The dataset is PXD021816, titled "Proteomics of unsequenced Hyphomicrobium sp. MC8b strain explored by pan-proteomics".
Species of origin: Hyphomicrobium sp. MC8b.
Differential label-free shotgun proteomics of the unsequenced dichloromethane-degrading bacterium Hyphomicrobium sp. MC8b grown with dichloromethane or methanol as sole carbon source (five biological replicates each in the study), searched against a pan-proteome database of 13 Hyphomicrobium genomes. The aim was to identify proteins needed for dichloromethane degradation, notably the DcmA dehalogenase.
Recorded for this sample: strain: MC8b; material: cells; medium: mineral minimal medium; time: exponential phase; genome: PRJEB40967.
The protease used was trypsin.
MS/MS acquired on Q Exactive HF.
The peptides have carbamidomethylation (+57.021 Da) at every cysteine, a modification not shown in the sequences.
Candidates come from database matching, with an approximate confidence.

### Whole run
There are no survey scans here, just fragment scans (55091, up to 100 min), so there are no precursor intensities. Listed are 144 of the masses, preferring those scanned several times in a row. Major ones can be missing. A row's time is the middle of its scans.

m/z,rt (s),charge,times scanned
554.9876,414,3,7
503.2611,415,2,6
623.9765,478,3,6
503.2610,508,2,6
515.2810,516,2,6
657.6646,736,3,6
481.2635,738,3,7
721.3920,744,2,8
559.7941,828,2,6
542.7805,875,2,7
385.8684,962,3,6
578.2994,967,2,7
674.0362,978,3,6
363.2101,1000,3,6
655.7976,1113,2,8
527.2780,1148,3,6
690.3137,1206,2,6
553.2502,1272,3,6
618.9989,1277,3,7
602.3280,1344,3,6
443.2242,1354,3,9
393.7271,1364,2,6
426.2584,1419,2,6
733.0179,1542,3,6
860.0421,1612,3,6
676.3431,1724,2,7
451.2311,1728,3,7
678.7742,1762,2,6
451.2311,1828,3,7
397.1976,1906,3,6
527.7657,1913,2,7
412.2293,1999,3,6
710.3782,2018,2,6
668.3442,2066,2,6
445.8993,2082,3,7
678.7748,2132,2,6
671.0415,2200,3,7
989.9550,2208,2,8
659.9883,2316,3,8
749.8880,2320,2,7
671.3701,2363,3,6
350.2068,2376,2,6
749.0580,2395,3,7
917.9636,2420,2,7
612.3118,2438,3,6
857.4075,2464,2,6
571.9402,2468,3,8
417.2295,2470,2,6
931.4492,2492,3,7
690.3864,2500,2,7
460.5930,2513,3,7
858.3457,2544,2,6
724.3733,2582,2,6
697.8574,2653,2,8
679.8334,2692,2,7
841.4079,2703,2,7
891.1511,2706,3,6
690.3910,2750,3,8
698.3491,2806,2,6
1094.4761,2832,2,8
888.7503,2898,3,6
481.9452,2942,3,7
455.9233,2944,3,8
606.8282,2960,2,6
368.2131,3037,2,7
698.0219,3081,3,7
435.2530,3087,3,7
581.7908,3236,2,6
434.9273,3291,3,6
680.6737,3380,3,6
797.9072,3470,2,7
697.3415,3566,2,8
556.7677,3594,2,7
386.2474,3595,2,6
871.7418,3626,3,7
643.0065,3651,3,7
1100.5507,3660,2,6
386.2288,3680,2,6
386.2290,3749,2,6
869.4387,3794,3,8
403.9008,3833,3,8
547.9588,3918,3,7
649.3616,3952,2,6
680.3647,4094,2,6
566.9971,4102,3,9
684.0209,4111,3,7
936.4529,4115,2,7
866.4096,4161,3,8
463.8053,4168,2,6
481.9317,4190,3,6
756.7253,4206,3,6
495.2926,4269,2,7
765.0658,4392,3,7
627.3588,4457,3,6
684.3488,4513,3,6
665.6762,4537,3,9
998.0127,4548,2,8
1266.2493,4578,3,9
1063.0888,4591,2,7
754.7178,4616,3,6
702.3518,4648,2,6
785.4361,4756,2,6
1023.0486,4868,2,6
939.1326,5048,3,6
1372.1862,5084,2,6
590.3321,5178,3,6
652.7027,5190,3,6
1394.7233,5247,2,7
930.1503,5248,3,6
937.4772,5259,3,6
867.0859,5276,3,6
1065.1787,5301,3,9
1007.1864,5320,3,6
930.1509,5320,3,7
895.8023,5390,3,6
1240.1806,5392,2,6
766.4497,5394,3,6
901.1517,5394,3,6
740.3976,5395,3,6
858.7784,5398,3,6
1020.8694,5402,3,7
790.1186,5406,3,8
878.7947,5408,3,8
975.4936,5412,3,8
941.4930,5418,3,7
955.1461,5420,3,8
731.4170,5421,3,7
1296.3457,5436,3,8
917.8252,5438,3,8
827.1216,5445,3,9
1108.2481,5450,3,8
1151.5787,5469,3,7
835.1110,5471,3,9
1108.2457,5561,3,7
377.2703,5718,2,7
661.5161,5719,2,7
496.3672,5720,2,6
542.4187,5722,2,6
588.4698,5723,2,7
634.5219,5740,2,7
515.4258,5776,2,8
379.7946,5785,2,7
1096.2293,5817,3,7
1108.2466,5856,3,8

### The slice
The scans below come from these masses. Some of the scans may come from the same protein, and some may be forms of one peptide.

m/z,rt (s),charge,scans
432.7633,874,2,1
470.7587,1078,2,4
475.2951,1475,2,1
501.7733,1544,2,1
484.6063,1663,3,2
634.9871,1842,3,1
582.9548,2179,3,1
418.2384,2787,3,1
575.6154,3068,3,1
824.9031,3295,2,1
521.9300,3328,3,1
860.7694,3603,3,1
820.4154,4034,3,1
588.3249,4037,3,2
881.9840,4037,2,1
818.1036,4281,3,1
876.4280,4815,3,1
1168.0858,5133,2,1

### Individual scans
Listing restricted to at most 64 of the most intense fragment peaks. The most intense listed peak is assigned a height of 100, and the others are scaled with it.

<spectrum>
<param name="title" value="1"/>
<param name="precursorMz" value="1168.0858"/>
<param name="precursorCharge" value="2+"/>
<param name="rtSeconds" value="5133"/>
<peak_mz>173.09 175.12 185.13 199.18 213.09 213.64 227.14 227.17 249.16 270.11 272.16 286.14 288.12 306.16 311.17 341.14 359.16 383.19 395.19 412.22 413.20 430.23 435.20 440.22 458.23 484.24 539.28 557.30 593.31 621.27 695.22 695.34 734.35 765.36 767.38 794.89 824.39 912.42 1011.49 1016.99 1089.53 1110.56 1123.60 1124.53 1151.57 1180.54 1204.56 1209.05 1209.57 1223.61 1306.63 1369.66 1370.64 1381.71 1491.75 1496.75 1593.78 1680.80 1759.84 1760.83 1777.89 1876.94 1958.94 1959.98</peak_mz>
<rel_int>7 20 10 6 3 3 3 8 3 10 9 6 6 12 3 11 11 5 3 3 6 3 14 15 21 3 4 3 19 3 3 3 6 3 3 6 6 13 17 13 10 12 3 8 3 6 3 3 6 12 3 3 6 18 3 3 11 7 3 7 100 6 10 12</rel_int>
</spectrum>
Proposed peptide: unidentified
Several fragments fit a peptide of similar m/z: VGETAVPSPDSALVVFGDMSSLR (2+, m/z 1167.59): 175.12 y1+; 286.14 b3+; 458.23 b5+; 557.30 b6+; 593.31 y5+; 765.36 y7+; 912.42 y8+; 1011.49 y9+; 1110.56 y10+; 1381.71 y13+; 1496.75 y14+; 1593.78 y15+; 1777.89 y17+; 1876.94 y18+

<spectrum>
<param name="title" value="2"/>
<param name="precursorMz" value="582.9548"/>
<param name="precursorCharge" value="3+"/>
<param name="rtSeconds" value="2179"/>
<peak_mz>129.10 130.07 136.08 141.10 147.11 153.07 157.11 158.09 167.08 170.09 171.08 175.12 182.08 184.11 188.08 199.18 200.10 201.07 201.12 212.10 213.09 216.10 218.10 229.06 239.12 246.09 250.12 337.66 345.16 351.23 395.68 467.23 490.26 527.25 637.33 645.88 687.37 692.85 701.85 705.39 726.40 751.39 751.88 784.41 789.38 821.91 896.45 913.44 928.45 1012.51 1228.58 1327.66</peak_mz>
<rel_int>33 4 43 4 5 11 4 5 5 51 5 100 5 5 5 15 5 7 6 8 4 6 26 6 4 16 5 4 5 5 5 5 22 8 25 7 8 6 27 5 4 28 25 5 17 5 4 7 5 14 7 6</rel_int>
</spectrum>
Proposed peptide: NMVESQIRPSDVTDR (fairly confident, 90%)
Fragment assignments: 175.12 y1+; 490.26 y4+; 789.38 y7+; 637.33 y11++; 701.85 y12++; 751.39 y13++; 246.09 b2+; 345.16 b3+; 157.11 y1-H2O+; 158.09 y1-NH3+; 337.66 y6-H2O++; 928.45 y8-NH3+; 692.85 y12-H2O++; 229.06 b2-NH3+; 218.10 a2+; 201.12 VT internal; 216.10 SQ internal

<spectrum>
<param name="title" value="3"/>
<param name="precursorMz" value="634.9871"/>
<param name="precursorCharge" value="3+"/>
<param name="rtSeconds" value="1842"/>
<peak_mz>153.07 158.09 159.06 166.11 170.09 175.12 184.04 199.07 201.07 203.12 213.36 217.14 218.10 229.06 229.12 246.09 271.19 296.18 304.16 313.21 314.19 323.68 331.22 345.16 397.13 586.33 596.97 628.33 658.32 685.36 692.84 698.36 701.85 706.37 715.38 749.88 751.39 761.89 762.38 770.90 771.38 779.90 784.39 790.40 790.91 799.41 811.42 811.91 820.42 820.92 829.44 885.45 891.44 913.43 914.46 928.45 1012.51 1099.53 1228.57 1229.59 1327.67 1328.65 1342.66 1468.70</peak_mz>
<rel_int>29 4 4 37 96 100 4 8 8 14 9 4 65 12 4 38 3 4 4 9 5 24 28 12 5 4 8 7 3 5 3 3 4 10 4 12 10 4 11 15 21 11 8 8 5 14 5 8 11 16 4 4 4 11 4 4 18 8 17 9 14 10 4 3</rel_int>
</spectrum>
Compared with scan 2, the neutral mass is about 156.10 Da heavier. Recurring here: that scan's b2+, b3+ and y1+. Moved by the same mass, divided by the ion's charge: scan 2's y11++ to 715.38 (y12++ here), y12++ to 779.90 (y13++ here), y13++ to 829.44 (y14++ here).
Proposed peptide: NMVESQIRPSDVTDRR (fairly confident, 90%)
Fragment assignments: 175.12 y1+; 331.22 y2+; 166.11 y2++; 323.68 y5++; 715.38 y12++; 779.90 y13++; 829.44 y14++; 596.97 y15+++; 246.09 b2+; 345.16 b3+; 158.09 y1-NH3+; 313.21 y2-H2O+; 314.19 y2-NH3+; 928.45 y8-NH3+; 770.90 y13-H2O++; 771.38 y13-NH3++; 820.42 y14-H2O++; 820.92 y14-NH3++; 229.06 b2-NH3+; 218.10 a2+; 229.12 VE internal

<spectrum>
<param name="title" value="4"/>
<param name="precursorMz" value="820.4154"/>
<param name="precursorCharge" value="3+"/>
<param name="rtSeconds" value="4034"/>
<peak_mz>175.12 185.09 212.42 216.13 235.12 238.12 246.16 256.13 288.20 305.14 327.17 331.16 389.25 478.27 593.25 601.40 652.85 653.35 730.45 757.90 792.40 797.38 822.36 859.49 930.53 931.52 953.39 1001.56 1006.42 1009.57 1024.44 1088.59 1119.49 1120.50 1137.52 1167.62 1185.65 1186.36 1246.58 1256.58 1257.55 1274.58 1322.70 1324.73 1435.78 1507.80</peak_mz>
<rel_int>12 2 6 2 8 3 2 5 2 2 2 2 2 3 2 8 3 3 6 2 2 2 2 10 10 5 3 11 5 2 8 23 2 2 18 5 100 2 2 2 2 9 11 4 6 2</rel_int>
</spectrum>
Proposed peptide: KADFDQTM(+15.99)ALHPSAAEELVTLR (confident, 99%)
Fragment assignments: 175.12 y1+; 288.20 y2+; 389.25 y3+; 601.40 y5+; 730.45 y6+; 859.49 y7+; 930.53 y8+; 1001.56 y9+; 1088.59 y10+; 1185.65 y11+; 1322.70 y12+; 1435.78 y13+; 953.39 b8+; 1024.44 b9+; 1137.52 b10+; 1274.58 b11+; 1167.62 y11-H2O+; 652.85 y12-H2O++; 653.35 y12-NH3++; 1006.42 b9-H2O+; 1119.49 b10-H2O+; 1120.50 b10-NH3+; 1256.58 b11-H2O+; 1257.55 b11-NH3+; 185.09 PS internal; 235.12 HP internal; 238.12 PSA-H2O internal; 256.13 PSA internal; 327.17 PSAA internal

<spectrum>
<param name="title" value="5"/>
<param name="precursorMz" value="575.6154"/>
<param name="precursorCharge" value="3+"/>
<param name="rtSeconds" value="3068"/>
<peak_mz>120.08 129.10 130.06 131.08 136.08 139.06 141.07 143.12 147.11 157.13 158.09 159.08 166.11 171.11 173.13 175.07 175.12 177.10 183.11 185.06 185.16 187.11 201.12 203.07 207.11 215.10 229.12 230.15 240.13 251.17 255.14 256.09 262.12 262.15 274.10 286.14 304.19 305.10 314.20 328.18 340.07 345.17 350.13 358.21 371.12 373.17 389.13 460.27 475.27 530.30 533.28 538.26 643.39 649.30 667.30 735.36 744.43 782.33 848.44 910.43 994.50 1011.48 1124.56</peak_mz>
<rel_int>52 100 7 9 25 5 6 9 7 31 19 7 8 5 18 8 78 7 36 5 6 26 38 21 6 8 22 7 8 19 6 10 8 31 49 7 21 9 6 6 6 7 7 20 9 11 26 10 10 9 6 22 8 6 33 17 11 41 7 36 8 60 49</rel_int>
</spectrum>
Proposed peptide: LDSADVLTKDEFESR (confident, 99%)
Fragment assignments: 175.12 y1+; 262.15 y2+; 538.26 y4+; 667.30 y5+; 782.33 y6+; 910.43 y7+; 1011.48 y8+; 1124.56 y9+; 229.12 b2+; 158.09 y1-NH3+; 649.30 y5-H2O+; 201.12 a2+; 131.08 SA-CO internal; 141.07 SA-H2O internal; 159.08 SA internal; 175.07 DS-CO internal; 185.06 DS-H2O internal; 187.11 DV-CO internal; 203.07 DS internal; 215.10 DV internal; 230.15 TK internal; 256.09 DSA-H2O internal; 274.10 DSA internal; 286.14 ADV internal; 328.18 DVL internal; 345.17 TKD internal; 373.17 KDE internal; 389.13 DSAD internal; 120.08 immonium F

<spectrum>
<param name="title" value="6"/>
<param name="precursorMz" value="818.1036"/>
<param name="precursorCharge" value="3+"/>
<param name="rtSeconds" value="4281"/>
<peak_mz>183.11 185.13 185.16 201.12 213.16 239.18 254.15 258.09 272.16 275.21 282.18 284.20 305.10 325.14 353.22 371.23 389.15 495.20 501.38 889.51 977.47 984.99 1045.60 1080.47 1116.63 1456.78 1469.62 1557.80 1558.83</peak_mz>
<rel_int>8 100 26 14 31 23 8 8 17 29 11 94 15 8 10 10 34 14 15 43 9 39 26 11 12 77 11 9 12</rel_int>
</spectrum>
Proposed peptide: AIVLSPGPCTPNEAGVCLDLIKK (fairly confident, 90%)
Fragment assignments: 275.21 y2+; 501.38 y4+; 889.51 y7+; 1045.60 y9+; 1116.63 y10+; 1456.78 y13+; 1557.80 y14+; 984.99 y18++; 185.13 b2+; 284.20 b3+; 183.11 LS-H2O internal; 185.16 IV-CO internal; 201.12 LS internal; 213.16 IV internal; 258.09 PC internal; 389.15 CLD internal

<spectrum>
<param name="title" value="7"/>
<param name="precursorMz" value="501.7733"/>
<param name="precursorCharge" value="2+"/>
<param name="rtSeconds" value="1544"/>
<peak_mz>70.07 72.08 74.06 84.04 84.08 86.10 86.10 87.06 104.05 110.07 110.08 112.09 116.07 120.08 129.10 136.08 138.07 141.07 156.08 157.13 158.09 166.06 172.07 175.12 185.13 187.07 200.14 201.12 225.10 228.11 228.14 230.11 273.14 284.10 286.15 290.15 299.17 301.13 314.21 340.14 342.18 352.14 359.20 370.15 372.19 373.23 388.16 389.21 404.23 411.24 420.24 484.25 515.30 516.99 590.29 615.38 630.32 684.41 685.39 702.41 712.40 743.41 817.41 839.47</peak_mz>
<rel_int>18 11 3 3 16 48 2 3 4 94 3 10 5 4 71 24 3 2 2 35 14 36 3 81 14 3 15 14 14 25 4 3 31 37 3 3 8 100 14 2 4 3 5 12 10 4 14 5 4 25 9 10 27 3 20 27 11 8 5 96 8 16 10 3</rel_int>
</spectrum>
Proposed peptide: YHSLIVDR (confident, 99%)
Fragment assignments: 175.12 y1+; 290.15 y2+; 389.21 y3+; 615.38 y5+; 702.41 y6+; 839.47 y7+; 420.24 y7++; 301.13 b2+; 388.16 b3+; 158.09 y1-NH3+; 372.19 y3-NH3+; 684.41 y6-H2O+; 685.39 y6-NH3+; 411.24 y7-H2O++; 370.15 b3-H2O+; 273.14 a2+; 201.12 SL internal; 225.10 HS internal; 314.21 SLI internal; 72.08 immonium V; 86.10 immonium L/I; 110.07 immonium H; 112.09 immonium R-NH3; 136.08 immonium Y

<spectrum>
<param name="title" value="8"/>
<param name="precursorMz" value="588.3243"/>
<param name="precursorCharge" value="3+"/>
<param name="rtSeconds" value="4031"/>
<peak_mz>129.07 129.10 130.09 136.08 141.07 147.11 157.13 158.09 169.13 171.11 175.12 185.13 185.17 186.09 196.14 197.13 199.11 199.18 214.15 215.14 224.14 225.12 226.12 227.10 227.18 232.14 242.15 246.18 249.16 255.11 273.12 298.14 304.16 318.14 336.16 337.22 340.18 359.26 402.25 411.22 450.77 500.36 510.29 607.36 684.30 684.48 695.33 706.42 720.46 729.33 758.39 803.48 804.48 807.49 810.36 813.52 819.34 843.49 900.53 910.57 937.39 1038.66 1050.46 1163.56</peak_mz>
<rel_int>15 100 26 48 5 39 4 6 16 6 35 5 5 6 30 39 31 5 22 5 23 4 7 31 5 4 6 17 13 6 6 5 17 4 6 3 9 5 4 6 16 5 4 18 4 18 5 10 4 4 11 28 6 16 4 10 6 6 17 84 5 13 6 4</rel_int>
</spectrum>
Proposed peptide: QLLGADDDKSTFLLVK (fairly confident, 90%)
Fragment assignments: 147.11 y1+; 246.18 y2+; 359.26 y3+; 720.46 y6+; 807.49 y7+; 242.15 b2+; 129.10 y1-H2O+; 130.09 y1-NH3+; 224.14 b2-H2O+; 225.12 b2-NH3+; 337.22 b3-H2O+; 695.33 b7-H2O+; 810.36 b8-H2O+; 214.15 a2+

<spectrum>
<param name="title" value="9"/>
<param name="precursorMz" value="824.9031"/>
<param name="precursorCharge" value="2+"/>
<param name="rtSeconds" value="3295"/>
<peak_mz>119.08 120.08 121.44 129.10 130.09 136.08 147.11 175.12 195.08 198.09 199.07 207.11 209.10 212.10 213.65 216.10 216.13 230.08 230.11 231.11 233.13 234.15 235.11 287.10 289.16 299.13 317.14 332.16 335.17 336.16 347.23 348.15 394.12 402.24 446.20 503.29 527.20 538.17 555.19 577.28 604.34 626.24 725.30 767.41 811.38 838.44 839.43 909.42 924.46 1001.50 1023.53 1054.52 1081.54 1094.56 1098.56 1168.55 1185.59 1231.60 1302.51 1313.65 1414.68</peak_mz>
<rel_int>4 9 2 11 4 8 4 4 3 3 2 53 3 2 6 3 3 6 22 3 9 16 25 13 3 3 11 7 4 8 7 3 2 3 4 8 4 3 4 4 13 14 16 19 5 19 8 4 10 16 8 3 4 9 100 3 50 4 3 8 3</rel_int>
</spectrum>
Proposed peptide: SFTQSPYAYTTLNR (confident, 99%)
Fragment assignments: 175.12 y1+; 289.16 y2+; 402.24 y3+; 503.29 y4+; 604.34 y5+; 767.41 y6+; 838.44 y7+; 1001.50 y8+; 1098.56 y9+; 1185.59 y10+; 1313.65 y11+; 1414.68 y12+; 235.11 b2+; 336.16 b3+; 1081.54 y9-NH3+; 1168.55 y10-NH3+; 446.20 b4-H2O+; 207.11 a2+; 198.09 QS-H2O internal; 212.10 TQ-H2O internal; 216.10 QS internal; 230.11 TQ internal; 299.13 TQS-H2O internal; 317.14 TQS internal; 332.16 PYA internal; 348.15 SPY internal; 120.08 immonium F; 136.08 immonium Y
Likely co-fragmented peptide: DNGMHAVIAYDDLSK (2+, m/z 824.89): 147.11 y1+; 230.08 b2+; 234.15 y2+; 287.10 b3+; 347.23 y3+; 555.19 b5+; 577.28 y5+; 626.24 b6+; 725.30 b7+; 811.38 y7+; 909.42 b9+; 924.46 y8+; 1023.53 y9+; 1094.56 y10+

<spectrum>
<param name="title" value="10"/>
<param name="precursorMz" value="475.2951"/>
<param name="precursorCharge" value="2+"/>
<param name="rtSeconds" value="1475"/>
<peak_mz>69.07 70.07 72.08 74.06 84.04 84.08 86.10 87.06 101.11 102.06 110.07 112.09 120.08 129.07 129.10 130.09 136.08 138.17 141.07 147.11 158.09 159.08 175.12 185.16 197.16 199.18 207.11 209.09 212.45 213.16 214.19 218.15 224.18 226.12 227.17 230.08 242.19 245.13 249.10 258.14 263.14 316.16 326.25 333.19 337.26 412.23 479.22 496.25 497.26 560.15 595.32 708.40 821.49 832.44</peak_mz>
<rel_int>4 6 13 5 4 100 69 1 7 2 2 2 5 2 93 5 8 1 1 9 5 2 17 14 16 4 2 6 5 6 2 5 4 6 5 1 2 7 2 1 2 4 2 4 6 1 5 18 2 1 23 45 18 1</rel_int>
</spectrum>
Proposed peptide: KILVYASR (leaning, 80%); alternatively KLLVYASR (doubtful, 15%)
The sequence fits with Ile and with Leu.
Fragment assignments, taking the likeliest candidate: 175.12 y1+; 333.19 y3+; 496.25 y4+; 595.32 y5+; 708.40 y6+; 821.49 y7+; 242.19 b2+; 158.09 y1-NH3+; 245.13 y2-NH3+; 316.16 y3-NH3+; 479.22 y4-NH3+; 224.18 b2-H2O+; 337.26 b3-H2O+; 101.11 a1+; 214.19 a2+; 141.07 AS-H2O internal; 159.08 AS internal; 185.16 LV-CO internal; 199.18 IL-CO internal; 213.16 LV internal; 227.17 IL internal; 263.14 VY internal; 72.08 immonium V; 84.08 immonium K-NH3; 86.10 immonium L/I; 112.09 immonium R-NH3; 136.08 immonium Y

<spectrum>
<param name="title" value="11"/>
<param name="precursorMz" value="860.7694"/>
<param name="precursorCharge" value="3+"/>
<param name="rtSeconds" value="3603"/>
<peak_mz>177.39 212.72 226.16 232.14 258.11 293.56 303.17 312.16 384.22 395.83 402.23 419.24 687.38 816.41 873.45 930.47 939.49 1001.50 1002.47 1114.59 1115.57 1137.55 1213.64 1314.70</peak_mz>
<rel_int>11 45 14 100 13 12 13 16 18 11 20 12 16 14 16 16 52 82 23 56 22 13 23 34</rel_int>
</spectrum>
Proposed peptide: SSKVNWDPVDHTVLANEQVIDGR selected as M+1 (confident, 98%)
Fragment assignments: 232.14 y2+; 687.38 y6+; 816.41 y7+; 930.47 y8+; 1001.50 y9+; 1114.59 y10+; 1213.64 y11+; 1314.70 y12+; 939.49 y17++; 303.17 b3+; 402.23 b4+; 384.22 b4-H2O+; 1002.47 b18-NH3++; 258.11 EQ internal

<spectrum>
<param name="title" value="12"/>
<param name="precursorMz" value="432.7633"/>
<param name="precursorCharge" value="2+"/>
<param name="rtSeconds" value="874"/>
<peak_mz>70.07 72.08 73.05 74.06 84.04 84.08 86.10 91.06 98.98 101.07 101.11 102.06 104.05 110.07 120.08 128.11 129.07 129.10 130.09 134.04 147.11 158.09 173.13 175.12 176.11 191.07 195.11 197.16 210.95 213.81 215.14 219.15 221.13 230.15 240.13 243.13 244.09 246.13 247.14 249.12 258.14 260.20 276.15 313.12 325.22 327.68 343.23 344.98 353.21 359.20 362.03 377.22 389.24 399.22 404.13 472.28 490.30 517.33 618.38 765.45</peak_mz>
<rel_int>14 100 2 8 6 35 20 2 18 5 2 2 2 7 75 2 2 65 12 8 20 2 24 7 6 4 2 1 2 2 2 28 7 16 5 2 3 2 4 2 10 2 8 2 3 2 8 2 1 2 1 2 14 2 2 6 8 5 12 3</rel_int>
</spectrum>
Proposed peptide: VFTKIEK (confident, 99%)
Fragment assignments: 147.11 y1+; 276.15 y2+; 389.24 y3+; 517.33 y4+; 618.38 y5+; 765.45 y6+; 247.14 b2+; 129.10 y1-H2O+; 130.09 y1-NH3+; 258.14 y2-H2O+; 219.15 a2+; 215.14 IE-CO internal; 221.13 FT-CO internal; 230.15 TK internal; 243.13 IE internal; 249.12 FT internal; 325.22 TKI-H2O internal; 343.23 TKI internal; 359.20 FTK-H2O internal; 377.22 FTK internal; 490.30 FTKI internal; 72.08 immonium V; 74.06 immonium T; 84.04 immonium E-H2O; 84.08 immonium K-NH3; 86.10 immonium L/I; 101.11 immonium K; 102.06 immonium E; 120.08 immonium F

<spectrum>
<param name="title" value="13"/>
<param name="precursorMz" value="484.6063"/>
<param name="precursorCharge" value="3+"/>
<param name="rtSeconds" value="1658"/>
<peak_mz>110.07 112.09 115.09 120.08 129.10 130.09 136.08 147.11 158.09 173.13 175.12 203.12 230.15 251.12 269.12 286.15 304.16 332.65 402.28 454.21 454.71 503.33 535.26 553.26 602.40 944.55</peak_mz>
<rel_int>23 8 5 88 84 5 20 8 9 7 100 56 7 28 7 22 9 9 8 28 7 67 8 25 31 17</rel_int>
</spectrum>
Proposed peptide: none found

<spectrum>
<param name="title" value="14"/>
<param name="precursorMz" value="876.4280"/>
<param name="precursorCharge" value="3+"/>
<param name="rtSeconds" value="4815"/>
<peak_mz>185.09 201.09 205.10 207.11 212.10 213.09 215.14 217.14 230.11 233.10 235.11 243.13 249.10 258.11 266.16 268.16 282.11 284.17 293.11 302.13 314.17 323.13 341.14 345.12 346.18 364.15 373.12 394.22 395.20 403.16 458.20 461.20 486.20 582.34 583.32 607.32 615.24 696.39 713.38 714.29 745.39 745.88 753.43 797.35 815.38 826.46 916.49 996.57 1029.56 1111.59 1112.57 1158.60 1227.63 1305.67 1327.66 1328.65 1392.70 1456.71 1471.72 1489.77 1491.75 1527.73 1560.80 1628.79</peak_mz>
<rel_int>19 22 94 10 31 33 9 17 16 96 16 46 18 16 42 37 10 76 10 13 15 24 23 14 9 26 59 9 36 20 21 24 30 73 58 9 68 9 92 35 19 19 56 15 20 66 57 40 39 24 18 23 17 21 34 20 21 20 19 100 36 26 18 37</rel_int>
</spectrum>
Proposed peptide: ATLPDCLEVTAETDDGIIMGLQHK (tentative, 45%); alternatively ATLPDCLEVTAETDDGLIMGLQHK (tentative, 45%)
The sequence fits with Ile and with Leu.
Fragment assignments, taking the likeliest candidate: 284.17 y2+; 582.34 y5+; 713.38 y6+; 826.46 y7+; 996.57 y9+; 1111.59 y10+; 1327.66 y12+; 1456.71 y13+; 1527.73 y14+; 1628.79 y15+; 266.16 y2-H2O+; 394.22 y3-H2O+; 395.20 y3-NH3+; 268.16 b3-H2O+; 373.12 PDC internal; 403.16 CLE internal; 486.20 LPDC internal; 615.24 PDCLE internal

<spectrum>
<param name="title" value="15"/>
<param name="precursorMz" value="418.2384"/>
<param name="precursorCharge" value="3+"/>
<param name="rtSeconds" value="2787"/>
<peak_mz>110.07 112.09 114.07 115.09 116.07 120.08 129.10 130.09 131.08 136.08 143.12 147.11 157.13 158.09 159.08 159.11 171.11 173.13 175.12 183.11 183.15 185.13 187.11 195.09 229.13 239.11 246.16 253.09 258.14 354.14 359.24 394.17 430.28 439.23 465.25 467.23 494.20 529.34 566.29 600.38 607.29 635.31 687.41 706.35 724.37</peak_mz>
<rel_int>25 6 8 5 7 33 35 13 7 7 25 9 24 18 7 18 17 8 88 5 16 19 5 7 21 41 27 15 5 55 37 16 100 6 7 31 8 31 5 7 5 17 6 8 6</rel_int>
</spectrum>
Proposed peptide: THDLVSAVALAR (confident, 99%)
Fragment assignments: 175.12 y1+; 246.16 y2+; 359.24 y3+; 430.28 y4+; 529.34 y5+; 600.38 y6+; 687.41 y7+; 239.11 b2+; 354.14 b3+; 467.23 b4+; 566.29 b5+; 724.37 b7+; 158.09 y1-NH3+; 229.13 y2-NH3+; 635.31 b6-H2O+; 706.35 b7-H2O+; 439.23 a4+; 131.08 SA-CO internal; 143.12 AV-CO internal; 157.13 AL-CO internal; 159.08 SA internal; 159.11 VS-CO internal; 171.11 AV internal; 185.13 AL internal; 187.11 VS internal; 253.09 HD internal; 258.14 VSA internal; 110.07 immonium H; 112.09 immonium R-NH3

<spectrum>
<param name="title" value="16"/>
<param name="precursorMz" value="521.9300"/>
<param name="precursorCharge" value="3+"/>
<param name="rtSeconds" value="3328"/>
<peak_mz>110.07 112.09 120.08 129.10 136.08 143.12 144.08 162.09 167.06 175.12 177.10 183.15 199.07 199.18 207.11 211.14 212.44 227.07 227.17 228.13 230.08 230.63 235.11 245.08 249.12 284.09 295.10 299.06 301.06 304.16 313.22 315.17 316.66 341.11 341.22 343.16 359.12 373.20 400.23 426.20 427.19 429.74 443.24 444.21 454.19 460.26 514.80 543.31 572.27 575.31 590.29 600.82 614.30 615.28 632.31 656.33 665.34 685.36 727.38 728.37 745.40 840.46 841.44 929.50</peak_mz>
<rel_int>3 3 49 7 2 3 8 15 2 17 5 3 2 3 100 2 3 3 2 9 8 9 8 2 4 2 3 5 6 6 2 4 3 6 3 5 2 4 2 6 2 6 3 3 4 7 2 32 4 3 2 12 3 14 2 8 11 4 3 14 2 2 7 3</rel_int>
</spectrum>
Proposed peptide: SFEDGGLLLGDRER (confident, 99%)
Fragment assignments: 175.12 y1+; 304.16 y2+; 460.26 y3+; 230.63 y3++; 632.31 y5+; 316.66 y5++; 373.20 y6++; 429.74 y7++; 514.80 y9++; 543.31 y10++; 600.82 y11++; 665.34 y12++; 235.11 b2+; 443.24 y3-NH3+; 614.30 y5-H2O+; 615.28 y5-NH3+; 727.38 y6-H2O+; 728.37 y6-NH3+; 840.46 y7-H2O+; 841.44 y7-NH3+; 656.33 y12-H2O++; 207.11 a2+; 199.18 LL-CO internal; 227.07 ED-H2O internal; 227.17 LL internal; 228.13 GGL internal; 230.08 DGG internal; 245.08 ED internal; 341.22 GGLL internal; 343.16 DGGL internal; 359.12 EDGG internal; 112.09 immonium R-NH3; 120.08 immonium F

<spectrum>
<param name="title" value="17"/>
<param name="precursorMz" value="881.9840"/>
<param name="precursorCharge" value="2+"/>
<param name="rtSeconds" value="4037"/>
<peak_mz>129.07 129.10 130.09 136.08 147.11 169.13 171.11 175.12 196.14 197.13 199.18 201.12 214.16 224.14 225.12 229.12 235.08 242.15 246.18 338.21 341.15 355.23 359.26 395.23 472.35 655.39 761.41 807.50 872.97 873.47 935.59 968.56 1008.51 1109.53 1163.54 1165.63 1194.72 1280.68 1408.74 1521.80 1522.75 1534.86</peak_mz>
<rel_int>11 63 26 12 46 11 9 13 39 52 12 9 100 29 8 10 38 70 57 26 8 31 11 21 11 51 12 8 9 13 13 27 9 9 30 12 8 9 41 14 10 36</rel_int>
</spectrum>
Same neutral mass as scan 8, in a different charge state and at about the same time. Shared peaks include that scan's b2+, y1+, y2+, y3+ and y7+.
Proposed peptide: QLLGADDDKSTFLLVK (confident, 99%)
Fragment assignments: 147.11 y1+; 246.18 y2+; 359.26 y3+; 472.35 y4+; 807.50 y7+; 935.59 y8+; 1280.68 y11+; 1408.74 y13+; 761.41 y14++; 242.15 b2+; 355.23 b3+; 129.10 y1-H2O+; 130.09 y1-NH3+; 224.14 b2-H2O+; 225.12 b2-NH3+; 338.21 b3-NH3+; 395.23 b4-NH3+; 214.16 a2+; 872.97 p-H2O++; 873.47 p-NH3++; 129.07 GA internal; 171.11 LG internal

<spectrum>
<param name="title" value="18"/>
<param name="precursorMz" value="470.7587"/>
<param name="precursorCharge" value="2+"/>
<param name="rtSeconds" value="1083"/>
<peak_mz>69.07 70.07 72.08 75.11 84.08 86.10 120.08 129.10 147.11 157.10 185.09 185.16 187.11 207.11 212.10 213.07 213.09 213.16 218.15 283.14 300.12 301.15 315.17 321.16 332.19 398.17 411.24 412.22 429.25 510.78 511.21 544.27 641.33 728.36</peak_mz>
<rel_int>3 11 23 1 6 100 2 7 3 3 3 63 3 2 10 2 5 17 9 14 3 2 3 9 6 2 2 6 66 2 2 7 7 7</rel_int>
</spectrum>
Proposed peptide: IVDPSPNAK (confident, 99%)
Fragment assignments: 147.11 y1+; 218.15 y2+; 332.19 y3+; 429.25 y4+; 728.36 y7+; 213.16 b2+; 129.10 y1-H2O+; 315.17 y3-NH3+; 411.24 y4-H2O+; 412.22 y4-NH3+; 185.16 a2+; 157.10 PS-CO internal; 185.09 PS internal; 212.10 PN internal; 213.09 DP internal; 283.14 PNA internal; 300.12 DPS internal; 70.07 immonium P; 72.08 immonium V; 84.08 immonium K-NH3; 86.10 immonium L/I

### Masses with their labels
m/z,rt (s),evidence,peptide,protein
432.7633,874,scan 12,VFTKIEK,Glutathione reductase (N0B6N3)
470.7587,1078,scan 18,IVDPSPNAK,-
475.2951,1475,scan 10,KILVYASR (I or L uncertain),Glutathione reductase (N0B6N3)
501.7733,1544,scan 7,YHSLIVDR,"Anthranilate synthase, component II (A0A1I7NW47)"
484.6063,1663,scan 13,unassigned,-
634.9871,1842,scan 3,NMVESQIRPSDVTDRR,Protein-L-isoaspartate O-methyltransferase (A0A1I7NET9)
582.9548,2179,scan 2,NMVESQIRPSDVTDR,Protein-L-isoaspartate O-methyltransferase (A0A1I7NET9)
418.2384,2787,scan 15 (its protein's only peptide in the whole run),THDLVSAVALAR,Nucleoside triphosphate pyrophosphatase (A0A1I7NSN6) (rests on one peptide)
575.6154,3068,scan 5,LDSADVLTKDEFESR,Putative ABC transport system permease protein (A0A1I7NQE3)
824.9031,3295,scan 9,SFTQSPYAYTTLNR,Putative ABC transport system permease protein (A0A1I7NQE3)
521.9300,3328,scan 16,SFEDGGLLLGDRER,Putative ABC transport system permease protein (A0A1I7NQE3)
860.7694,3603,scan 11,SSKVNWDPVDHTVLANEQVIDGR selected as M+1,-
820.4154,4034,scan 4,KADFDQTM(+15.99)ALHPSAAEELVTLR,a variant or close relative of Glutathione reductase (N0B6N3)
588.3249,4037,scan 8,QLLGADDDKSTFLLVK,Putative ABC transport system permease protein (A0A1I7NQE3)
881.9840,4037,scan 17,QLLGADDDKSTFLLVK,Putative ABC transport system permease protein (A0A1I7NQE3)
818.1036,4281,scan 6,AIVLSPGPCTPNEAGVCLDLIKK,"Anthranilate synthase, component II (A0A1I7NW47)"
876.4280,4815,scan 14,ATLPDCLEVTAETDDGIIMGLQHK (I or L uncertain),"Anthranilate synthase, component II (A0A1I7NW47)"
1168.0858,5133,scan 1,unassigned,-

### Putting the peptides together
- Scans 2 and 3: 2 peptides of Protein-L-isoaspartate O-methyltransferase (SAMN04488557_1837, A0A1I7NET9, Hyphomicrobium facile). These scans cover residues 10-25 of its 217 residues.
- Scans 4, 10 and 12: 3 peptides of Glutathione reductase (HYPDE_31063, N0B6N3, Hyphomicrobium denitrificans) or of its close relatives.
- Scans 5, 8, 9, 16 and 17: 4 peptides of Putative ABC transport system permease protein (SAMN04488557_2896, A0A1I7NQE3, Hyphomicrobium facile). These scans cover residues 65-78, 178-191, 194-209 and 227-241 of its 376 residues.
- Scans 6, 7 and 14: 3 peptides of Anthranilate synthase, component II (SAMN04488557_3913, A0A1I7NW47, Hyphomicrobium facile). These scans cover residues 46-68 and 127-158 of its 198 residues.